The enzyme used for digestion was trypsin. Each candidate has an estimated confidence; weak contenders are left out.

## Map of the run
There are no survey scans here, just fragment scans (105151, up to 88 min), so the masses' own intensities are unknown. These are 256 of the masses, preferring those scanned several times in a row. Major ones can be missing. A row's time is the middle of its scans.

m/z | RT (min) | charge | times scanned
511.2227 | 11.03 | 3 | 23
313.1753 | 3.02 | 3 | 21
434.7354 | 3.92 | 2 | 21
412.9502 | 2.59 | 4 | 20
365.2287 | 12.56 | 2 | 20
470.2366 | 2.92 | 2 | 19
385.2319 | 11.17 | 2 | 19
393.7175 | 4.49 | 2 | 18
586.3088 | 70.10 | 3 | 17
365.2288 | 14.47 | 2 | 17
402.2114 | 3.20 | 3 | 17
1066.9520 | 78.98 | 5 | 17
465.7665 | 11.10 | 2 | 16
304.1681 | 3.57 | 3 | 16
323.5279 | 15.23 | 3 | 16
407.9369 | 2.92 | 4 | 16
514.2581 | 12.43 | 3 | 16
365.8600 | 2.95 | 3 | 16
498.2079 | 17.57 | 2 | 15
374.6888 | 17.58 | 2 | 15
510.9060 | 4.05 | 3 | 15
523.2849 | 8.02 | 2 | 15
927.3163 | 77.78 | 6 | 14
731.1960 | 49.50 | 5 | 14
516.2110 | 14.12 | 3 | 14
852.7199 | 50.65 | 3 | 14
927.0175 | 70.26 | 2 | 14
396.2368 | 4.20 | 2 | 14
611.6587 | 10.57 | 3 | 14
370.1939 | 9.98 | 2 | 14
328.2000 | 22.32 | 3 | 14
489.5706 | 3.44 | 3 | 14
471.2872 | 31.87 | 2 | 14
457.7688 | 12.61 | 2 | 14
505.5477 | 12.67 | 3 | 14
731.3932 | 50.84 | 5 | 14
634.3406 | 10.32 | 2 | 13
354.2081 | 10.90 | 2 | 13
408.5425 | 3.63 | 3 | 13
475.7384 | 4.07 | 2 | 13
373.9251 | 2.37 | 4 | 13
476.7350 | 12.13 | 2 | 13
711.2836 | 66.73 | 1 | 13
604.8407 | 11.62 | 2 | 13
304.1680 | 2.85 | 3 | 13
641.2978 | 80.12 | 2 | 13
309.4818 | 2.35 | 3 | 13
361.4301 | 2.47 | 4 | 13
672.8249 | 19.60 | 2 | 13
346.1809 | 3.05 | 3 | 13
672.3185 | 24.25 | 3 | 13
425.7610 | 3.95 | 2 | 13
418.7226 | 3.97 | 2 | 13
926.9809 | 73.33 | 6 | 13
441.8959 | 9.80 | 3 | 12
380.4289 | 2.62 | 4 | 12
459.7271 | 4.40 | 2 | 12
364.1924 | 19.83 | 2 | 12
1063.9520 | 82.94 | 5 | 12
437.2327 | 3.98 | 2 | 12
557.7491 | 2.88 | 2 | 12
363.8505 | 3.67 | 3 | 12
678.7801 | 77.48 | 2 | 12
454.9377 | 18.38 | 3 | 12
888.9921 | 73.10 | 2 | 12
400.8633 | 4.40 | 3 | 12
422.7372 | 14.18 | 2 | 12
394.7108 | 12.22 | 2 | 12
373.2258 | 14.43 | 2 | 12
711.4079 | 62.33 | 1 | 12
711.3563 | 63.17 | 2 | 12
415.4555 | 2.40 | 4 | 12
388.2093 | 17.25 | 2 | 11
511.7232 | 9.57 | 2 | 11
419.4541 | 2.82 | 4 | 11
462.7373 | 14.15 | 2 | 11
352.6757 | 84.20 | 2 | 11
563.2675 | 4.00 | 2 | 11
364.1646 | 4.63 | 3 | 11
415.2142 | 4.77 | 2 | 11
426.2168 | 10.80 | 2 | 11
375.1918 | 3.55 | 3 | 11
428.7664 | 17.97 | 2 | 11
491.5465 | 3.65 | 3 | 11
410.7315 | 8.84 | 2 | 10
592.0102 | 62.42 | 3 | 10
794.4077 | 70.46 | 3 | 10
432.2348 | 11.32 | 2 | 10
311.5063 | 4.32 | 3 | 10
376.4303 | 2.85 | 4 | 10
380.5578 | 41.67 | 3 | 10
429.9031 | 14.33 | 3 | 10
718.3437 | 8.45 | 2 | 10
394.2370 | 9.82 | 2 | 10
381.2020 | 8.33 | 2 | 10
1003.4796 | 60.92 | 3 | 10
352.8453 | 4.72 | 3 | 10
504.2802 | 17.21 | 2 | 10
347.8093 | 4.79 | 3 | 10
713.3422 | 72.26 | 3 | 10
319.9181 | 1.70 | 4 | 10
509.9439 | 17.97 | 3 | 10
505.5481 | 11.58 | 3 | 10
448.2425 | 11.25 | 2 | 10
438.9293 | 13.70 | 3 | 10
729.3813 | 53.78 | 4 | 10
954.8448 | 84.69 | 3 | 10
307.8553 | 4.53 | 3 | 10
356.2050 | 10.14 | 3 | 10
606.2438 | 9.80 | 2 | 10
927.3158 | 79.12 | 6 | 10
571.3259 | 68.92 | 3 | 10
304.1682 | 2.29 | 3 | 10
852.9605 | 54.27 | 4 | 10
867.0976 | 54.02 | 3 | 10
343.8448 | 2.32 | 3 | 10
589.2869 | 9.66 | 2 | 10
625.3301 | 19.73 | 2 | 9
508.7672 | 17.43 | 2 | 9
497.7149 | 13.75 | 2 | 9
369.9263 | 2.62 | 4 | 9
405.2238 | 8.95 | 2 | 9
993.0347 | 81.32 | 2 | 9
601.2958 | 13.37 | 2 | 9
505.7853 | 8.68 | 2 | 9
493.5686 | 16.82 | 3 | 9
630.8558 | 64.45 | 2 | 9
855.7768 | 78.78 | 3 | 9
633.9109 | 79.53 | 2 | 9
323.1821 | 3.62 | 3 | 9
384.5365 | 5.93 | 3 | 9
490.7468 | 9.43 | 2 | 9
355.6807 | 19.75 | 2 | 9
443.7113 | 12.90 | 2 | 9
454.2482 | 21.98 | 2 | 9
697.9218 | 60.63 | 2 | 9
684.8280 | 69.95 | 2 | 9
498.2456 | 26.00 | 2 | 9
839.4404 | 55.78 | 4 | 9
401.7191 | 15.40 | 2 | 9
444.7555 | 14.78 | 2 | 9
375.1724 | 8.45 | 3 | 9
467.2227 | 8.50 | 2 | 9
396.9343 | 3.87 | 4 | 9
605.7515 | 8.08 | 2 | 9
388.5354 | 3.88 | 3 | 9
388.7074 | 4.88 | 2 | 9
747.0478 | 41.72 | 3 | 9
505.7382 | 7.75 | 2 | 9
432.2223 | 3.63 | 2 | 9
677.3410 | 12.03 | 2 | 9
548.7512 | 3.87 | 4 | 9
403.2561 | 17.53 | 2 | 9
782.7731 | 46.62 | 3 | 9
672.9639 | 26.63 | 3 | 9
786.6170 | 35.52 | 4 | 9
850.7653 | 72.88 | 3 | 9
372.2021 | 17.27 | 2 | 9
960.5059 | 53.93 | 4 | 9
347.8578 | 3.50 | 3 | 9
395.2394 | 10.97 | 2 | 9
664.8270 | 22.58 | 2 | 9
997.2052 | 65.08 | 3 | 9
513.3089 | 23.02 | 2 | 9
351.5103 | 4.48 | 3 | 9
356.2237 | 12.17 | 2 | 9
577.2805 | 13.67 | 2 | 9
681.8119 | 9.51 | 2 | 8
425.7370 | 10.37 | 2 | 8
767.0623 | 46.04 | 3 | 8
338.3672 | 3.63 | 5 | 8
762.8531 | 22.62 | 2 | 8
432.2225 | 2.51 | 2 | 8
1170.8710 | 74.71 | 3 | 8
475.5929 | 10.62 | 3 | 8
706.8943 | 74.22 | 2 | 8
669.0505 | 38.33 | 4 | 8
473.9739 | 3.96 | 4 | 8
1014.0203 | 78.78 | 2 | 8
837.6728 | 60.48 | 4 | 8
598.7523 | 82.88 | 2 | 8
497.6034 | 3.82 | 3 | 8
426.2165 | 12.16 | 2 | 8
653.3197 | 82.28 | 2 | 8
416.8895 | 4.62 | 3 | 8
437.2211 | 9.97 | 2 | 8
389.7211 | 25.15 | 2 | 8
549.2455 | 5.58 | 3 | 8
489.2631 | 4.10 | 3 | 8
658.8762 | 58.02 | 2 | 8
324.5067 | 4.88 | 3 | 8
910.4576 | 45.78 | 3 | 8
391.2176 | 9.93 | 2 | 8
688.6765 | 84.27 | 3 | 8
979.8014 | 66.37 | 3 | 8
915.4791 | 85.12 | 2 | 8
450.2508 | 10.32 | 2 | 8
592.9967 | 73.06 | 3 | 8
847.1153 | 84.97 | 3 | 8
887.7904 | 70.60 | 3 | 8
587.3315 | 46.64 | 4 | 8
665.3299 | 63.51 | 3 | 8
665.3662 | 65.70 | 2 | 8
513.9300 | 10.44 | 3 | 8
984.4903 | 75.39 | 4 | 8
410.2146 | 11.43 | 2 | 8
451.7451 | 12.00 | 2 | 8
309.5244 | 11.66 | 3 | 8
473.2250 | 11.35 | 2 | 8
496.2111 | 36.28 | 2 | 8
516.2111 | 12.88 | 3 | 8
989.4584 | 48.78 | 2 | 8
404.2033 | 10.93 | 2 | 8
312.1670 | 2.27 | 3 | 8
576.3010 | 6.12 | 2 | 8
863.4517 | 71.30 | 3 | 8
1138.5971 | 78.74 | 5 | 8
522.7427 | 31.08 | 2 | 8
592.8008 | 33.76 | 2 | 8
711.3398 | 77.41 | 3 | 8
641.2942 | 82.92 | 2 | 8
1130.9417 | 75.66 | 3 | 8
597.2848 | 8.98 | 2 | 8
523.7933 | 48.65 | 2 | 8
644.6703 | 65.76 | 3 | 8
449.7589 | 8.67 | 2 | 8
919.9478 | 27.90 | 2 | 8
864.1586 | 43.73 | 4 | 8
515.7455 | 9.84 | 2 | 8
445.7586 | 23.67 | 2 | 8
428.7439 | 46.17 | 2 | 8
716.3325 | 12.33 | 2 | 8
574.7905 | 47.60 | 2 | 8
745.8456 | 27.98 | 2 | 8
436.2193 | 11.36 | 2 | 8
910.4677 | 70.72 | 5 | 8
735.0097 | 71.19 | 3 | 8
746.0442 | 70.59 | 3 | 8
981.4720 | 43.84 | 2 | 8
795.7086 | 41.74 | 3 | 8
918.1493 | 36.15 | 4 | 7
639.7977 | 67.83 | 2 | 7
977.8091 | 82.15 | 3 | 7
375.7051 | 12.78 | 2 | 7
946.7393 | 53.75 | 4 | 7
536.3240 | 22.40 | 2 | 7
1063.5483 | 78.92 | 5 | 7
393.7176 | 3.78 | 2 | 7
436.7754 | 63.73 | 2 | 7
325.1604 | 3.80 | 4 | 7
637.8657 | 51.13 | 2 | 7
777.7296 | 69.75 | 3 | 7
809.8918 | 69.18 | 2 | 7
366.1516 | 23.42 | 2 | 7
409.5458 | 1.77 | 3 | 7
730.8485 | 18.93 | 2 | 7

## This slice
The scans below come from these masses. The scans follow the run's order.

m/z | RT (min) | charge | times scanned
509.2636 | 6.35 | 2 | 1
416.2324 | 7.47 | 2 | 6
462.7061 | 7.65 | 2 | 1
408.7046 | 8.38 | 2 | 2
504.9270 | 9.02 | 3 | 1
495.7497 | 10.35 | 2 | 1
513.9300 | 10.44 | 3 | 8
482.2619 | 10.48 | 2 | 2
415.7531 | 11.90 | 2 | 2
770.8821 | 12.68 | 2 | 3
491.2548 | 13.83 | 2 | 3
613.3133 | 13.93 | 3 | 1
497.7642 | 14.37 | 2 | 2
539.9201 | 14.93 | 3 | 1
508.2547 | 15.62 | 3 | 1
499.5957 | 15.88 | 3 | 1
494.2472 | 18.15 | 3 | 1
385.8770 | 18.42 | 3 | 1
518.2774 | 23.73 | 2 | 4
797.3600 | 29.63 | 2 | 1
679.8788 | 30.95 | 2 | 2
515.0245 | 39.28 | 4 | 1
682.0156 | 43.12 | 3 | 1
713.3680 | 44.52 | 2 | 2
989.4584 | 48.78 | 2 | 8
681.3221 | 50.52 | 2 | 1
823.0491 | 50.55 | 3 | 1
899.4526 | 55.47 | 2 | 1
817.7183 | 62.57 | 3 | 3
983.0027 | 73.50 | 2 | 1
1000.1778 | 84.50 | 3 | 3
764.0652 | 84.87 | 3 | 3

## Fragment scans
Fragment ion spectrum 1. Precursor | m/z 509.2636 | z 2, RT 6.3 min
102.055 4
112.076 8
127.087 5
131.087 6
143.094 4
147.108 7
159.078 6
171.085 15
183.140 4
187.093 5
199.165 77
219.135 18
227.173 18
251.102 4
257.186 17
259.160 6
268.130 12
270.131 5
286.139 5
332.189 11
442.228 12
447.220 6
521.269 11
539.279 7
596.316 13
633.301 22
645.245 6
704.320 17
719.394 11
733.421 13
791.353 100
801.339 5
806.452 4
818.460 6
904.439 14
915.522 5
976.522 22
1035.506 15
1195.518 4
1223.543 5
Peak labels: 332.19 y(3) | 447.22 y(4) | 704.32 y(7) | 791.35 y(8) | 904.44 y(9) | 227.17 b(2)
Proposed peptide: LLSADADNAK, very high, 99%

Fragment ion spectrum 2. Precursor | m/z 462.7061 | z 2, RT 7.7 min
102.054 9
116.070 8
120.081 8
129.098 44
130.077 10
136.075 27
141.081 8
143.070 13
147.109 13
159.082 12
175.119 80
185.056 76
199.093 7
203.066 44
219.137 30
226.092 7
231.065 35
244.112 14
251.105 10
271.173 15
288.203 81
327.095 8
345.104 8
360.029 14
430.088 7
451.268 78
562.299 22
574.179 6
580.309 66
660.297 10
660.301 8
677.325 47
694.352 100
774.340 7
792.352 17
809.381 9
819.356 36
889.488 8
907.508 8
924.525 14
Peak labels: 175.12 y(1) | 288.20 y(2) | 451.27 y(3) | 580.31 y(4) | 694.35 y(5) | 809.38 y(6) | 231.07 b(2) | 345.10 b(3) | 271.17 y(2)-17 | 562.30 y(4)-18 | 677.33 y(5)-17 | 792.35 y(6)-17 | 327.10 b(3)-18 | 203.07 a(2) | 102.05 immonium E | 136.08 immonium Y
Proposed peptide: DDNEYLR, very high, 99%

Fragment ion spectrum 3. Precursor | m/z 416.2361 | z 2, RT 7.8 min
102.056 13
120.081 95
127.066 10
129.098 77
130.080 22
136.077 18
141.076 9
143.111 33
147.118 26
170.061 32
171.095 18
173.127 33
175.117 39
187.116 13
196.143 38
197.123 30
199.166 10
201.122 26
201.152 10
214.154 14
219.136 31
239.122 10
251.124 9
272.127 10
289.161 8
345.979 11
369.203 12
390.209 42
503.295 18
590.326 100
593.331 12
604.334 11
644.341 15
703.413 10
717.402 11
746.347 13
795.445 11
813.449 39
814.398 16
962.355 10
Peak labels: 175.12 y(1) | 289.16 y(2) | 390.21 y(3) | 503.30 y(4) | 590.33 y(5) | 703.41 y(6) | 214.15 a(2)
Proposed peptide: QLSLTNR, very high, 99%

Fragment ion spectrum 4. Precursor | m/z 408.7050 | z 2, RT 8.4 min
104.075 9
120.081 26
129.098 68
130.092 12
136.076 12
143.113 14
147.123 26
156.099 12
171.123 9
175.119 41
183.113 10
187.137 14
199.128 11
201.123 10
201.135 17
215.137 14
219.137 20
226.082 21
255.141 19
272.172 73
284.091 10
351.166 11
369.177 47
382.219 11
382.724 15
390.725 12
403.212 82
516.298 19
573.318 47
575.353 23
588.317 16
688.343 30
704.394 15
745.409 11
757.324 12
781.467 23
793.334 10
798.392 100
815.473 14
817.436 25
Peak labels: 175.12 y(1) | 272.17 y(2) | 403.21 y(3) | 516.30 y(4) | 573.32 y(5) | 226.08 b(2)-18 | 284.09 b(3)-17
Proposed peptide: NEGLMPR, high, 90%

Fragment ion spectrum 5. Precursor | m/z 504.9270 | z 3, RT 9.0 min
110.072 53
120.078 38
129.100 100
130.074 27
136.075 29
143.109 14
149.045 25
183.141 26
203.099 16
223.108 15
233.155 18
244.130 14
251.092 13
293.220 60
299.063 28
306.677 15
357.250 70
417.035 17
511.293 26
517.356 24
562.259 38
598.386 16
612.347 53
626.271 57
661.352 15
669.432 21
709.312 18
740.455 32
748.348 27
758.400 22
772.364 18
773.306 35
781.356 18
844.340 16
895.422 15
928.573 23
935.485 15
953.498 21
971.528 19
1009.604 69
Peak labels: 357.25 y(3) | 598.39 y(5) | 669.43 y(6) | 740.46 y(7) | 626.27 b(7) | 773.31 b(8) | 844.34 b(9) | 709.31 b(8)-64 | 110.07 immonium H
Proposed peptide: GVHAM[+15.9949]GGM[+15.9949]AAQIPIK, high, 90%

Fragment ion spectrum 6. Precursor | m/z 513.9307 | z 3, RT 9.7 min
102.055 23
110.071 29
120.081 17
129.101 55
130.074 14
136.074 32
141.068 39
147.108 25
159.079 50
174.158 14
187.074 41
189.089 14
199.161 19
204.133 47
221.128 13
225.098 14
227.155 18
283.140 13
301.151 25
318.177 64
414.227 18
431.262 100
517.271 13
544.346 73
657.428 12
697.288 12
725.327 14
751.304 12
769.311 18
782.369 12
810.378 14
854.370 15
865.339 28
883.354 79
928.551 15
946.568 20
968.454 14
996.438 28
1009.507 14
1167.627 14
Peak labels: 204.13 y(2) | 318.18 y(3) | 431.26 y(4) | 544.35 y(5) | 657.43 y(6) | 187.07 b(2) | 769.31 b(8) | 883.35 b(9) | 996.44 b(10) | 129.10 y(1)-18 | 301.15 y(3)-17 | 751.30 b(8)-18 | 865.34 b(9)-18 | 159.08 a(2) | 225.10 int(SH) | 102.06 immonium E | 110.07 immonium H
Proposed peptide: GEVSHDGSNLIINGK, very high, 99%

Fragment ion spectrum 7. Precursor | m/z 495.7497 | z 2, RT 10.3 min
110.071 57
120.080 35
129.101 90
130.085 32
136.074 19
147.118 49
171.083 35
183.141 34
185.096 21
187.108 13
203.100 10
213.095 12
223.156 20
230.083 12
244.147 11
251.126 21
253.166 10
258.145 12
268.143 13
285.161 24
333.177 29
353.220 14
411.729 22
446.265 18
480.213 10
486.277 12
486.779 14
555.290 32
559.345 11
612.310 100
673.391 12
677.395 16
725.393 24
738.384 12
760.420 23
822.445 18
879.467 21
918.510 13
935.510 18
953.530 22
Peak labels: 333.18 y(3) | 446.27 y(4) | 559.35 y(5) | 673.39 y(6) | 760.42 y(7) | 129.10 y(1)-18 | 130.09 y(1)-17 | 258.15 y(2)-18
Proposed peptide: DNSNLLGEK selected as M+1, high, 90%

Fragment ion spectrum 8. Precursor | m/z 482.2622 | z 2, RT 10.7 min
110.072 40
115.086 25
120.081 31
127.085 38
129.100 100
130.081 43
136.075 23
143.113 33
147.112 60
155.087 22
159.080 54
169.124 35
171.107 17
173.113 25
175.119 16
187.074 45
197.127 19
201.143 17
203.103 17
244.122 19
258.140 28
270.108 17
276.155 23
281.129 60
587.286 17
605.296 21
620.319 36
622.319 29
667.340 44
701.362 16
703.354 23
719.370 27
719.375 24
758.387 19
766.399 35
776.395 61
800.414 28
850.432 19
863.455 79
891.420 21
Peak labels: 147.11 y(1) | 850.43 y(7)
Proposed peptide: LSQM[+15.9949]ILDK, very low, 35%

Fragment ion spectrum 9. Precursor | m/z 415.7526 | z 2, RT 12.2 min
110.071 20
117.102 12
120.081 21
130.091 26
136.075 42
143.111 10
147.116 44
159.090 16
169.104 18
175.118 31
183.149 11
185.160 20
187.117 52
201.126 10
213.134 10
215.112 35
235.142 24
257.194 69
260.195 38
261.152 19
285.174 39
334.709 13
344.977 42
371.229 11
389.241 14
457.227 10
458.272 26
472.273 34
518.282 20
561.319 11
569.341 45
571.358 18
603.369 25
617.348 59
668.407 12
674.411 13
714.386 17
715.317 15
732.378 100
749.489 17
Peak labels: 147.12 y(1) | 260.20 y(2) | 603.37 y(5) | 472.27 y(4)-18
Proposed peptide: VQIETLK, very low, 25%

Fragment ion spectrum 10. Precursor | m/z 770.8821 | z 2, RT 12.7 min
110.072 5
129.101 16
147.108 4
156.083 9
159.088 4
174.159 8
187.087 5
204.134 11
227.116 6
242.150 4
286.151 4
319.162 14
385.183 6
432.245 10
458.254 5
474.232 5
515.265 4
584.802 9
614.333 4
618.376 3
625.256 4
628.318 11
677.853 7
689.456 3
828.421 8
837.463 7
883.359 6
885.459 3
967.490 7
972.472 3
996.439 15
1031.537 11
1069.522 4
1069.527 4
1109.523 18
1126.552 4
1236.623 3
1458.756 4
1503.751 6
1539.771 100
Compared with scan 6, this peptide measures about 0.98 Da heavier. The peaks in common include that scan's b(9), b(10) and y(2). Moved by the same mass: scan 6's y(3) to 319.16, y(4) to 432.25.
Peak labels: 204.13 y(2) | 319.16 y(3) | 432.25 y(4) | 1031.54 y(10) | 584.80 y(11)^2 | 628.32 y(12)^2 | 677.85 y(13)^2 | 625.26 b(6) | 883.36 b(9) | 996.44 b(10) | 1109.52 b(11) | 129.10 y(1)-18 | 110.07 immonium H
Proposed peptide: GEVSHDGSNLIIN[+0.9840]GK, very high, 99%

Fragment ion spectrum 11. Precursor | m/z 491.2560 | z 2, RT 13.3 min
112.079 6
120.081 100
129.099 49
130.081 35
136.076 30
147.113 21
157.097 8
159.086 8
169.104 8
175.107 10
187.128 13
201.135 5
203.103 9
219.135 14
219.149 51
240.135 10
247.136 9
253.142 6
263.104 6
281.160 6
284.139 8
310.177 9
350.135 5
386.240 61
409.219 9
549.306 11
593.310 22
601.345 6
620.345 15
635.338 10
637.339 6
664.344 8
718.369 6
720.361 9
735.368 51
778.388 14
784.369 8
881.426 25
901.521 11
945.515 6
Peak labels: 147.11 y(1) | 386.24 y(4) | 549.31 y(5) | 620.35 y(6) | 735.37 y(7) | 219.15 a(2) | 240.14 int(PAA) | 263.10 int(FD) | 350.14 int(DAY) | 120.08 immonium F | 136.08 immonium Y
Proposed peptide: VFDAYPAAK, very high, 99%

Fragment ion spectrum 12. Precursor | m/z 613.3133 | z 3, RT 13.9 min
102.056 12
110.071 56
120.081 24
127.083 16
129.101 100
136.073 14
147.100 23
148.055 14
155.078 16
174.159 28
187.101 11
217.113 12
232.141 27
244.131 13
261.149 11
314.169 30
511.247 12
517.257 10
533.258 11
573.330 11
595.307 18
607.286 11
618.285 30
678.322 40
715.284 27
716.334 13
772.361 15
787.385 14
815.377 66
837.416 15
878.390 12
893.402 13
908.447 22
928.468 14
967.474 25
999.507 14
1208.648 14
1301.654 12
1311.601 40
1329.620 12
Peak labels: 837.42 y(8) | 908.45 y(9) | 607.29 b(5) | 678.32 b(6) | 815.38 b(7) | 928.47 b(8) | 999.51 b(9) | 1329.62 b(13) | 244.13 y(2)-17 | 1311.60 b(13)-18 | 787.39 a(7) | 102.06 immonium E | 110.07 immonium H | 120.08 immonium F | 136.07 immonium Y
Proposed peptide: RGYTEAHIAADGSVFNK selected as M+2, high, 85%

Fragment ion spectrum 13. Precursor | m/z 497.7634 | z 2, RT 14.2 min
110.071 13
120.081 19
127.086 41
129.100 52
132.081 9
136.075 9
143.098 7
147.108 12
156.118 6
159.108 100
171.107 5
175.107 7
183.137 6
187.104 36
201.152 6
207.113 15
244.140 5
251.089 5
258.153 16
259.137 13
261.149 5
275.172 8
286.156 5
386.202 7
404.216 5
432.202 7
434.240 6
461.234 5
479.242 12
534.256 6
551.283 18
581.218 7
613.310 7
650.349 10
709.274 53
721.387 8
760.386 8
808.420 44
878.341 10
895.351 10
Peak labels: 275.17 y(2) | 404.22 y(3) | 551.28 y(4) | 650.35 y(5) | 721.39 y(6) | 808.42 y(7) | 386.20 y(3)-18 | 534.26 y(4)-17 | 120.08 immonium F
Proposed peptide: SVSAVFEQK, very high, 99%

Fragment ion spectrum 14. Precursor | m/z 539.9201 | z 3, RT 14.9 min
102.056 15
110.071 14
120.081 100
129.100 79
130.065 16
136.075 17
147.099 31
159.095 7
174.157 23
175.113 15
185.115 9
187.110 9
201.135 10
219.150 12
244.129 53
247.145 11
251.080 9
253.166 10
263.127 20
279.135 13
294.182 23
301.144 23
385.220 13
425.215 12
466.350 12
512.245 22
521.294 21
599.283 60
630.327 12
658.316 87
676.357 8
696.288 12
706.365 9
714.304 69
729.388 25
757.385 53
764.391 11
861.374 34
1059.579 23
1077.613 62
Peak labels: 425.22 y(3) | 512.25 y(4) | 599.28 y(5) | 714.30 y(6) | 861.37 y(7) | 385.22 b(3) | 658.32 b(6) | 757.39 b(7) | 253.17 b(2)-17 | 729.39 a(7) | 219.15 int(VF-28) | 247.15 int(VF) | 102.06 immonium E | 120.08 immonium F | 136.08 immonium Y
Proposed peptide: LRDSGEVFDSSYSR, very high, 99%

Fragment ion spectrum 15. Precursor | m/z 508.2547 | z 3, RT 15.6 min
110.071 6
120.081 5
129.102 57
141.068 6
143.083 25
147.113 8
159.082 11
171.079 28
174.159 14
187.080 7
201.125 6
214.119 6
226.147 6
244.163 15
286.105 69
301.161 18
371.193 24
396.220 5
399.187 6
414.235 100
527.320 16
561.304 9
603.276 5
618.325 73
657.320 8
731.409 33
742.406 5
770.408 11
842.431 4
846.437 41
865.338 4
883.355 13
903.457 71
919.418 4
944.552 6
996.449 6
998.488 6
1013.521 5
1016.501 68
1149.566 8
Peak labels: 147.11 y(1) | 414.24 y(4) | 527.32 y(5) | 1013.52 y(10) | 883.36 b(9) | 129.10 y(1)-18 | 865.34 b(9)-18 | 110.07 immonium H
Proposed peptide: GEVSHDGSNLIIN[-17.0265]GK, low, 40%

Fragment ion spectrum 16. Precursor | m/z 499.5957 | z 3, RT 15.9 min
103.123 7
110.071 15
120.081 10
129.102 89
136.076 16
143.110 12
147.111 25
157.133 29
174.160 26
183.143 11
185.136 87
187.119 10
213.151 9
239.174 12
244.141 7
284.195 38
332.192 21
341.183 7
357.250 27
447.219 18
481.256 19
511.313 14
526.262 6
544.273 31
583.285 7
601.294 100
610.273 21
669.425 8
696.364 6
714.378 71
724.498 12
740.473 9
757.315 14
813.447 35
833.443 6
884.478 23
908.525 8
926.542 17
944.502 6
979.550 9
Compared with scan 5, the neutral mass is about 15.99 Da lighter. The peaks in common include scan 5's y(3) and y(6). Shifted by that mass: scan 5's b(7) to 610.27, b(8) to 757.32.
Peak labels: 147.11 y(1) | 357.25 y(3) | 669.43 y(6) | 740.47 y(7) | 610.27 b(7) | 757.32 b(8) | 129.10 a(2) | 110.07 immonium H
Proposed peptide: GVHAMGGM[+15.9949]AAQIPIK, moderate, 80%; else GVHAM[+15.9949]GGMAAQIPIK, very low, 10%
These differ only in where the modification sits.

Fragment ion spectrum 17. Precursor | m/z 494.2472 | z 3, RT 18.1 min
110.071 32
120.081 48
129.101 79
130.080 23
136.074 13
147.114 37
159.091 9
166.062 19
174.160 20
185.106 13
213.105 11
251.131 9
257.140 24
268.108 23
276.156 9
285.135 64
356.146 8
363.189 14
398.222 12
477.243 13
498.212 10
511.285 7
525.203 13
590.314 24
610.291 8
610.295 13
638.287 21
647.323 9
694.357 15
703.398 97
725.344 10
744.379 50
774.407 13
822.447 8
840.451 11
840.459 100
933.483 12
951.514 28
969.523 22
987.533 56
Peak labels: 147.11 y(1) | 276.16 y(2) | 647.32 y(5) | 744.38 y(6) | 525.20 b(5) | 638.29 b(6) | 129.10 y(1)-18 | 251.13 y(4)-17^2 | 610.30 a(6) | 110.07 immonium H
Proposed peptide: TDNHGIVPEELEK, very high, 99%

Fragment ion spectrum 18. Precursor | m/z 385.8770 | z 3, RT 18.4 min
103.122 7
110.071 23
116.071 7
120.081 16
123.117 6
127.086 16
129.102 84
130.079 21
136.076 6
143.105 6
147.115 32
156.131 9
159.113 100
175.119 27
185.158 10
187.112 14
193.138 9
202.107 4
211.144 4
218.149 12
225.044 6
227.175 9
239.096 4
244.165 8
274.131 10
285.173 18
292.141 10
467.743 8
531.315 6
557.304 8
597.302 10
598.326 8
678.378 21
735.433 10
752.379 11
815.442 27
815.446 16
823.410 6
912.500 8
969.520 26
Peak labels: 147.12 y(1) | 218.15 y(2) | 531.32 y(5) | 678.38 y(6) | 815.44 y(7) | 912.50 y(8) | 969.52 y(9) | 129.10 y(1)-18 | 159.11 a(2) | 292.14 int(GPH) | 110.07 immonium H | 120.08 immonium F
Proposed peptide: SVGPHFELAAK, very high, 99%

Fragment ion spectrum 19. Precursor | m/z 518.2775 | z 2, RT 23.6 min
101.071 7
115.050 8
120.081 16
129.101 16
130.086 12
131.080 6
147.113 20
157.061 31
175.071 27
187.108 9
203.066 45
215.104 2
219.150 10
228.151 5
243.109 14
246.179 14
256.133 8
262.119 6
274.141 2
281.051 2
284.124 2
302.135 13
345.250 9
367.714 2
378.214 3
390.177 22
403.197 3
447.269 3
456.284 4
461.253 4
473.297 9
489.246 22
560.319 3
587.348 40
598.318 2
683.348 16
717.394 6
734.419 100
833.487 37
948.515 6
Peak labels: 147.11 y(1) | 246.18 y(2) | 345.25 y(3) | 587.35 y(5) | 734.42 y(6) | 367.71 y(6)^2 | 833.49 y(7) | 948.52 y(8) | 203.07 b(2) | 302.14 b(3) | 129.10 y(1)-18 | 130.09 y(1)-17 | 456.28 y(4)-17 | 717.39 y(6)-17 | 284.12 b(3)-18 | 175.07 a(2) | 274.14 a(3) | 187.11 int(DV-28) | 215.10 int(DV) | 243.11 int(NQ) | 262.12 int(FN) | 390.18 int(FNQ) | 489.25 int(VFNQ) | 101.07 immonium Q | 120.08 immonium F
Proposed peptide: SDVFNQVVK, very high, 99%

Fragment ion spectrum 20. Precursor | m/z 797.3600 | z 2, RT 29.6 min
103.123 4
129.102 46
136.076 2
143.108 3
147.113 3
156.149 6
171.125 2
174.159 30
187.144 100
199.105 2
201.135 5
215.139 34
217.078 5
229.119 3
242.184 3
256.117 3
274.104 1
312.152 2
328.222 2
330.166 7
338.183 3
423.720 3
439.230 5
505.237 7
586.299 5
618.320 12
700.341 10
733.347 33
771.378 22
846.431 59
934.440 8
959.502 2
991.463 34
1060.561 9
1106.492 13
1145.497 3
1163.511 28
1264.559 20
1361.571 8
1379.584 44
Peak labels: 338.18 y(2) | 439.23 y(3) | 586.30 y(4) | 700.34 y(5) | 771.38 y(6) | 934.44 y(7) | 991.46 y(8) | 1106.49 y(9) | 1163.51 y(10) | 1264.56 y(11) | 1379.58 y(12) | 215.14 b(2) | 330.17 b(3) | 1145.50 y(10)-18 | 1361.57 y(12)-18 | 312.15 b(3)-18 | 187.14 a(2) | 229.12 int(ID) | 274.10 int(DTG) | 136.08 immonium Y
Proposed peptide: TIDTGDGYANFTYR, very high, 99%

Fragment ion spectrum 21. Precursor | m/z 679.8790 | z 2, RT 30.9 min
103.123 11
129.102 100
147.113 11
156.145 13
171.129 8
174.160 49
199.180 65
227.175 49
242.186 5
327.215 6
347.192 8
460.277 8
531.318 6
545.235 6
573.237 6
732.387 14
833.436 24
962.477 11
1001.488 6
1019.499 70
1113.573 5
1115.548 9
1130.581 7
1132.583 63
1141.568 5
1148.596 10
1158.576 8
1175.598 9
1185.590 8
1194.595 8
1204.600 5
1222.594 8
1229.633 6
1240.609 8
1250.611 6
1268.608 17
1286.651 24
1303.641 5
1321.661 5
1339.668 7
Peak labels: 147.11 y(1) | 347.19 y(3) | 460.28 y(4) | 531.32 y(5) | 732.39 y(7) | 833.44 y(8) | 962.48 y(9) | 1019.50 y(10) | 1132.58 y(11) | 227.18 b(2) | 129.10 y(1)-18 | 1001.49 y(10)-18 | 1115.55 y(11)-17 | 199.18 a(2)
Proposed peptide: ILLGETSNALAEK, very high, 99%

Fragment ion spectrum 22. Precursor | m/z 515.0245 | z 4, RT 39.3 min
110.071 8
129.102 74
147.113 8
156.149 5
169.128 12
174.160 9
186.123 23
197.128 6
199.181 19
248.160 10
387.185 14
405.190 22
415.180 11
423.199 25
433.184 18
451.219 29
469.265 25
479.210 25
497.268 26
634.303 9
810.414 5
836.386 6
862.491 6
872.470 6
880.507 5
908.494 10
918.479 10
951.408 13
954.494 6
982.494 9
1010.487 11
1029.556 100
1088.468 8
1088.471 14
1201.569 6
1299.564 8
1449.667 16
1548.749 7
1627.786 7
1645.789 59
Peak labels: 147.11 y(1) | 248.16 y(2) | 634.30 y(6) | 836.39 y(8) | 951.41 y(9) | 1088.47 y(10) | 1449.67 y(13) | 1548.75 y(14) | 1645.79 y(15) | 129.10 y(1)-18 | 1627.79 y(15)-18 | 199.18 a(2) | 110.07 immonium H
Proposed peptide: LLGKPVTFLHDCVGDDVTK, very high, 99%

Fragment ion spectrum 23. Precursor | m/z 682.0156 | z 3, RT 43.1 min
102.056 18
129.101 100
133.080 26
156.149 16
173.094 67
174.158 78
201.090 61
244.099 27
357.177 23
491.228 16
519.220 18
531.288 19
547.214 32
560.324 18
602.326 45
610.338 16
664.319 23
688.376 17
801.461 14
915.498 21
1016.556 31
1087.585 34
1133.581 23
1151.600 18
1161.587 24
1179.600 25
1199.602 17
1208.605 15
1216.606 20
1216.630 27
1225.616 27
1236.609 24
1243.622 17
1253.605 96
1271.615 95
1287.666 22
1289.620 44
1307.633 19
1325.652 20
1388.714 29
Peak labels: 560.32 y(4) | 688.38 y(5) | 801.46 y(6) | 915.50 y(7) | 1016.56 y(8) | 1087.59 y(9) | 1216.63 y(10) | 1287.67 y(11) | 1388.71 y(12) | 129.10 y(1)-18 | 1199.60 y(10)-17 | 173.09 a(2) | 357.18 int(LDQ) | 102.06 immonium E
Proposed peptide: AELDQVTAEATNLQYHLK, very high, 99%

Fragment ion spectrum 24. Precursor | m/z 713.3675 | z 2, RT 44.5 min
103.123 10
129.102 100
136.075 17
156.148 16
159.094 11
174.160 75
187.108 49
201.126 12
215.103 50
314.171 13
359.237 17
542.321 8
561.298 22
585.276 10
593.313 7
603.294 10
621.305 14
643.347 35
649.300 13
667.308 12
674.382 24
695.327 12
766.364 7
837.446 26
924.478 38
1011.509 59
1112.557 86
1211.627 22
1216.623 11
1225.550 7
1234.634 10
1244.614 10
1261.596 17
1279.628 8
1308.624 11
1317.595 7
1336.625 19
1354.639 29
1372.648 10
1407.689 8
Peak labels: 359.24 y(3) | 561.30 y(5) | 674.38 y(6) | 837.45 y(7) | 924.48 y(8) | 1011.51 y(9) | 1112.56 y(10) | 1211.63 y(11) | 215.10 b(2) | 314.17 b(3) | 187.11 a(2) | 136.08 immonium Y
Proposed peptide: DVVTSSYISDALR, very high, 99%

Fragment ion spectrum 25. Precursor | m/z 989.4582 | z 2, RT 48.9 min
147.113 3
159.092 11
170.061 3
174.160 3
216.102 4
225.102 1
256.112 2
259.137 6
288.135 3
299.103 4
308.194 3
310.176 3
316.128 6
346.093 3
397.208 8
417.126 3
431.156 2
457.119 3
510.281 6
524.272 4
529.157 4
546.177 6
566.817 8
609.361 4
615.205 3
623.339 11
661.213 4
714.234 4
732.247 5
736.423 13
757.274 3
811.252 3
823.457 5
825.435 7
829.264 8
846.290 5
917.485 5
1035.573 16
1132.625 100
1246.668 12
Peak labels: 147.11 y(1) | 310.18 y(2) | 397.21 y(3) | 609.36 y(5) | 825.44 y(7) | 1035.57 y(9) | 1132.63 y(10) | 566.82 y(10)^2 | 1246.67 y(11) | 316.13 b(2) | 431.16 b(3) | 546.18 b(4) | 661.21 b(5) | 732.25 b(6) | 846.29 b(7) | 714.23 b(6)-18 | 829.26 b(7)-17 | 288.14 a(2) | 308.19 int(PPL) | 417.13 int(DDDA) | 524.27 int(PPLSE) | 623.34 int(PPLSEV) | 159.09 immonium W
Proposed peptide: WEDDDANPPLSEVISYK, very high, 99%

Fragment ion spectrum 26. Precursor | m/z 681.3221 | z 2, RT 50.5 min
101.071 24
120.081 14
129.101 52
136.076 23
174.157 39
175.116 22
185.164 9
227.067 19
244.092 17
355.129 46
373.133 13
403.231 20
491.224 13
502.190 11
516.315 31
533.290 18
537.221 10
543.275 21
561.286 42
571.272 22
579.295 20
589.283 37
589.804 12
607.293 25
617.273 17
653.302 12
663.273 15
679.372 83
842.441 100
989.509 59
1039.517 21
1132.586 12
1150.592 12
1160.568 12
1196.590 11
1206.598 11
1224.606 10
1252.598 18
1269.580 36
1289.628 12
Peak labels: 175.12 y(1) | 403.23 y(3) | 516.32 y(4) | 679.37 y(5) | 842.44 y(6) | 989.51 y(7) | 373.13 b(3) | 227.07 b(2)-18 | 355.13 b(3)-18 | 502.19 b(4)-18 | 244.09 int(DQ) | 101.07 immonium Q | 120.08 immonium F | 136.08 immonium Y
Proposed peptide: EDQFYYLLDR, very high, 99%

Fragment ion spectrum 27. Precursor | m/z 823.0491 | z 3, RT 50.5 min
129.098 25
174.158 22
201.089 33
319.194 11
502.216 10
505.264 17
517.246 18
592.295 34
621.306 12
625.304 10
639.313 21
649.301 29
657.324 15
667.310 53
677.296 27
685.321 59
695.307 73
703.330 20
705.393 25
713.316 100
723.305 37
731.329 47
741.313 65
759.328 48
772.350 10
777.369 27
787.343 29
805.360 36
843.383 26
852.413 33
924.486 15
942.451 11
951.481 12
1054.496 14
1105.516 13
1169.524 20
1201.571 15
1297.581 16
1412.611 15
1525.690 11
Peak labels: 319.19 y(3) | 505.26 y(5) | 592.30 y(6) | 852.41 y(8) | 951.48 y(9) | 1054.50 y(10) | 1169.52 y(11) | 1297.58 y(13) | 649.30 y(13)^2 | 1412.61 y(14) | 1525.69 y(15) | 201.09 b(2) | 502.22 b(5) | 772.35 b(8) | 843.38 b(9) | 942.45 b(10) | 1105.52 y(11)-64
Proposed peptide: AEVSDVGNAVLDGADCVM[+15.9949]LSGETAK, very high, 99%

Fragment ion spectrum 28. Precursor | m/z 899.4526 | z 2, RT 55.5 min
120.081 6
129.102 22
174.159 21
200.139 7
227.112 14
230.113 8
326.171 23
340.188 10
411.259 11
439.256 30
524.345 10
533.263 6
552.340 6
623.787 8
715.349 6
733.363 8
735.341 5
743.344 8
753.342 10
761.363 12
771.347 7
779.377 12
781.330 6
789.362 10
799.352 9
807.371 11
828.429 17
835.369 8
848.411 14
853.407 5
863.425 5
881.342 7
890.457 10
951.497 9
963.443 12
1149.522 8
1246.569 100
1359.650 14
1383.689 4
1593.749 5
Peak labels: 533.26 y(4) | 848.41 y(7) | 963.44 y(8) | 1149.52 y(9) | 1246.57 y(10) | 623.79 y(10)^2 | 1359.65 y(11) | 340.19 b(3) | 439.26 b(4) | 552.34 b(5) | 411.26 a(4) | 524.35 a(5) | 890.46 prec-18^2 | 230.11 int(QT) | 326.17 int(PEV)
Proposed peptide: IPEVLPWN[+0.9840]SIDEQTR, very high, 99%

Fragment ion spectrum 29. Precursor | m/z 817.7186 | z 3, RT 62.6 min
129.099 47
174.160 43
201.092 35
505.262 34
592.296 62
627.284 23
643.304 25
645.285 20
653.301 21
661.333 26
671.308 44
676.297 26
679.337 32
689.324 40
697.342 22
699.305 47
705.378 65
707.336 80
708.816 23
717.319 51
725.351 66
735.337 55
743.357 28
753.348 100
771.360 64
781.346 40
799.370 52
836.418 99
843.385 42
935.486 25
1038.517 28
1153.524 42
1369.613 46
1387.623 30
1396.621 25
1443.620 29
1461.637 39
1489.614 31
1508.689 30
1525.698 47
Relative to scan 27, this peptide measures about 15.99 Da lighter. Recurring here: that scan's b(9), y(5) and y(6). Shifted by that mass: that scan's y(8) to 836.42, y(9) to 935.49, y(11) to 1153.52, y(14) to 1396.62.
Peak labels: 505.26 y(5) | 592.30 y(6) | 705.38 y(7) | 836.42 y(8) | 935.49 y(9) | 1153.52 y(11) | 1396.62 y(14) | 843.39 b(9) | 1038.52 b(11)-17
Proposed peptide: AEVSDVGNAVLDGADCVMLSGETAK, high, 90%

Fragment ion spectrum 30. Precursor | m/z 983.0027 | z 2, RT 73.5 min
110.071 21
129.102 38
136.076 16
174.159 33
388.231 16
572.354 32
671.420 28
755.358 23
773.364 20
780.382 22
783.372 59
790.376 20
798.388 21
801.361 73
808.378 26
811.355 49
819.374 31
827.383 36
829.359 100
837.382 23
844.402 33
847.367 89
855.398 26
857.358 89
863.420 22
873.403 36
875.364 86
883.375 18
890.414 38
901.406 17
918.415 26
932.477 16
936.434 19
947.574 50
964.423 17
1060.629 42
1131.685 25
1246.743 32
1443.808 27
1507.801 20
Peak labels: 388.23 y(3) | 572.35 y(5) | 671.42 y(6) | 947.57 y(8) | 1131.69 y(10) | 1507.80 y(13) | 1443.81 y(13)-64 | 136.08 immonium Y
Proposed peptide: WDGVNM[+15.9949]DALYLVAIVNR, high, 90%

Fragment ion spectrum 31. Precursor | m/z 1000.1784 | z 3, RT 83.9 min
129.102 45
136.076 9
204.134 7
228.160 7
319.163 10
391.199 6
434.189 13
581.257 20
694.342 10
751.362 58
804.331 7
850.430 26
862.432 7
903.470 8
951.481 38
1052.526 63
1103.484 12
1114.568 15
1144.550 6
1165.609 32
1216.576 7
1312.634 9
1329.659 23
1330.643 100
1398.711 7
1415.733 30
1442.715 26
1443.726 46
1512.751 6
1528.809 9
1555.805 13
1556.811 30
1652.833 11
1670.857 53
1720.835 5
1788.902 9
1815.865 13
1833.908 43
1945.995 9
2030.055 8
Peak labels: 204.13 y(2) | 319.16 y(3) | 434.19 y(4) | 581.26 y(5) | 694.34 y(6) | 751.36 y(7) | 850.43 y(8) | 951.48 y(9) | 1052.53 y(10) | 1165.61 y(11) | 1442.72 y(13) | 1555.81 y(14) | 862.43 y(23)^3 | 1114.57 b(9) | 1330.64 b(11) | 1443.73 b(12) | 1556.81 b(13) | 1670.86 b(14) | 1833.91 b(15) | 129.10 y(1)-18 | 1312.63 b(11)-18 | 1652.83 b(14)-18 | 2030.06 b(17)-18 | 1415.73 a(12) | 1528.81 a(13) | 391.20 int(LNY) | 136.08 immonium Y
Proposed peptide: KVWLSFTHDTDILNYLTTVGLFDDGK, very high, 99%

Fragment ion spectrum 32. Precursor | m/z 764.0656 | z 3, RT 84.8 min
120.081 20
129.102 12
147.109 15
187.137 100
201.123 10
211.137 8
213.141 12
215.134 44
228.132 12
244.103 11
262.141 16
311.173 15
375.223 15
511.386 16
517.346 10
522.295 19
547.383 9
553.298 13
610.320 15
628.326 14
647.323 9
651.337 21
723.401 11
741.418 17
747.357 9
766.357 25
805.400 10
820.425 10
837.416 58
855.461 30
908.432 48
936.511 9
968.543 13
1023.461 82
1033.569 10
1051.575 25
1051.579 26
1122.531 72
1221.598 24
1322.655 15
Peak labels: 262.14 y(2) | 375.22 y(3) | 522.30 y(4) | 651.34 y(5) | 766.36 y(6) | 908.43 y(8) | 1023.46 y(9) | 1122.53 y(10) | 1221.60 y(11) | 1322.66 y(12) | 628.33 b(7) | 741.42 b(8) | 855.46 b(9) | 968.54 b(10) | 129.10 y(1)-18 | 553.30 b(6)-18 | 610.32 b(7)-18 | 723.40 b(8)-18 | 1051.58 b(11)-18 | 201.12 int(TV) | 228.13 int(IN) | 120.08 immonium F
Proposed peptide: TLGEGLGINLTVVDAADEFLDK, very high, 99%

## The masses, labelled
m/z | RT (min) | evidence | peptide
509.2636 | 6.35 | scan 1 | LLSADADNAK
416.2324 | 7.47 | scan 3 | QLSLTNR
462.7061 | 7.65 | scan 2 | DDNEYLR
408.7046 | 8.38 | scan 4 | NEGLMPR
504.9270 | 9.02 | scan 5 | GVHAM[+15.9949]GGM[+15.9949]AAQIPIK
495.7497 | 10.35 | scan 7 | DNSNLLGEK selected as M+1
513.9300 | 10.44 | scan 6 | GEVSHDGSNLIINGK
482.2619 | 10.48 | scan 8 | LSQM[+15.9949]ILDK (only a guess)
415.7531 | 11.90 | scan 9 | VQIETLK (only a guess)
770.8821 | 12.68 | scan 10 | GEVSHDGSNLIIN[+0.9840]GK
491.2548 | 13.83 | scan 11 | VFDAYPAAK
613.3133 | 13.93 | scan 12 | RGYTEAHIAADGSVFNK selected as M+2
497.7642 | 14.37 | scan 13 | SVSAVFEQK
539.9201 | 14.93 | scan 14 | LRDSGEVFDSSYSR
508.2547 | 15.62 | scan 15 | GEVSHDGSNLIIN[-17.0265]GK (only a guess)
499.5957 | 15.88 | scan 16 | GVHAMGGM[+15.9949]AAQIPIK (site uncertain)
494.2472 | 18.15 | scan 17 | TDNHGIVPEELEK
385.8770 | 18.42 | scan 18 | SVGPHFELAAK
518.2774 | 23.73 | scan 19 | SDVFNQVVK
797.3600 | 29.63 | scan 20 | TIDTGDGYANFTYR
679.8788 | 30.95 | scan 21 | ILLGETSNALAEK
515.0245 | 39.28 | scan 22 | LLGKPVTFLHDCVGDDVTK
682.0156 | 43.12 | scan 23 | AELDQVTAEATNLQYHLK
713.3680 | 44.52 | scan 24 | DVVTSSYISDALR
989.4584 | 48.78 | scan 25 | WEDDDANPPLSEVISYK
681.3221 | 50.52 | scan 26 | EDQFYYLLDR
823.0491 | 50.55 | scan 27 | AEVSDVGNAVLDGADCVM[+15.9949]LSGETAK
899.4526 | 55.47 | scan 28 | IPEVLPWN[+0.9840]SIDEQTR
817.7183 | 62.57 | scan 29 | AEVSDVGNAVLDGADCVMLSGETAK
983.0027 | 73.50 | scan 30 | WDGVNM[+15.9949]DALYLVAIVNR
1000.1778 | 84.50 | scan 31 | KVWLSFTHDTDILNYLTTVGLFDDGK
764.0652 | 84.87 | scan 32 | TLGEGLGINLTVVDAADEFLDK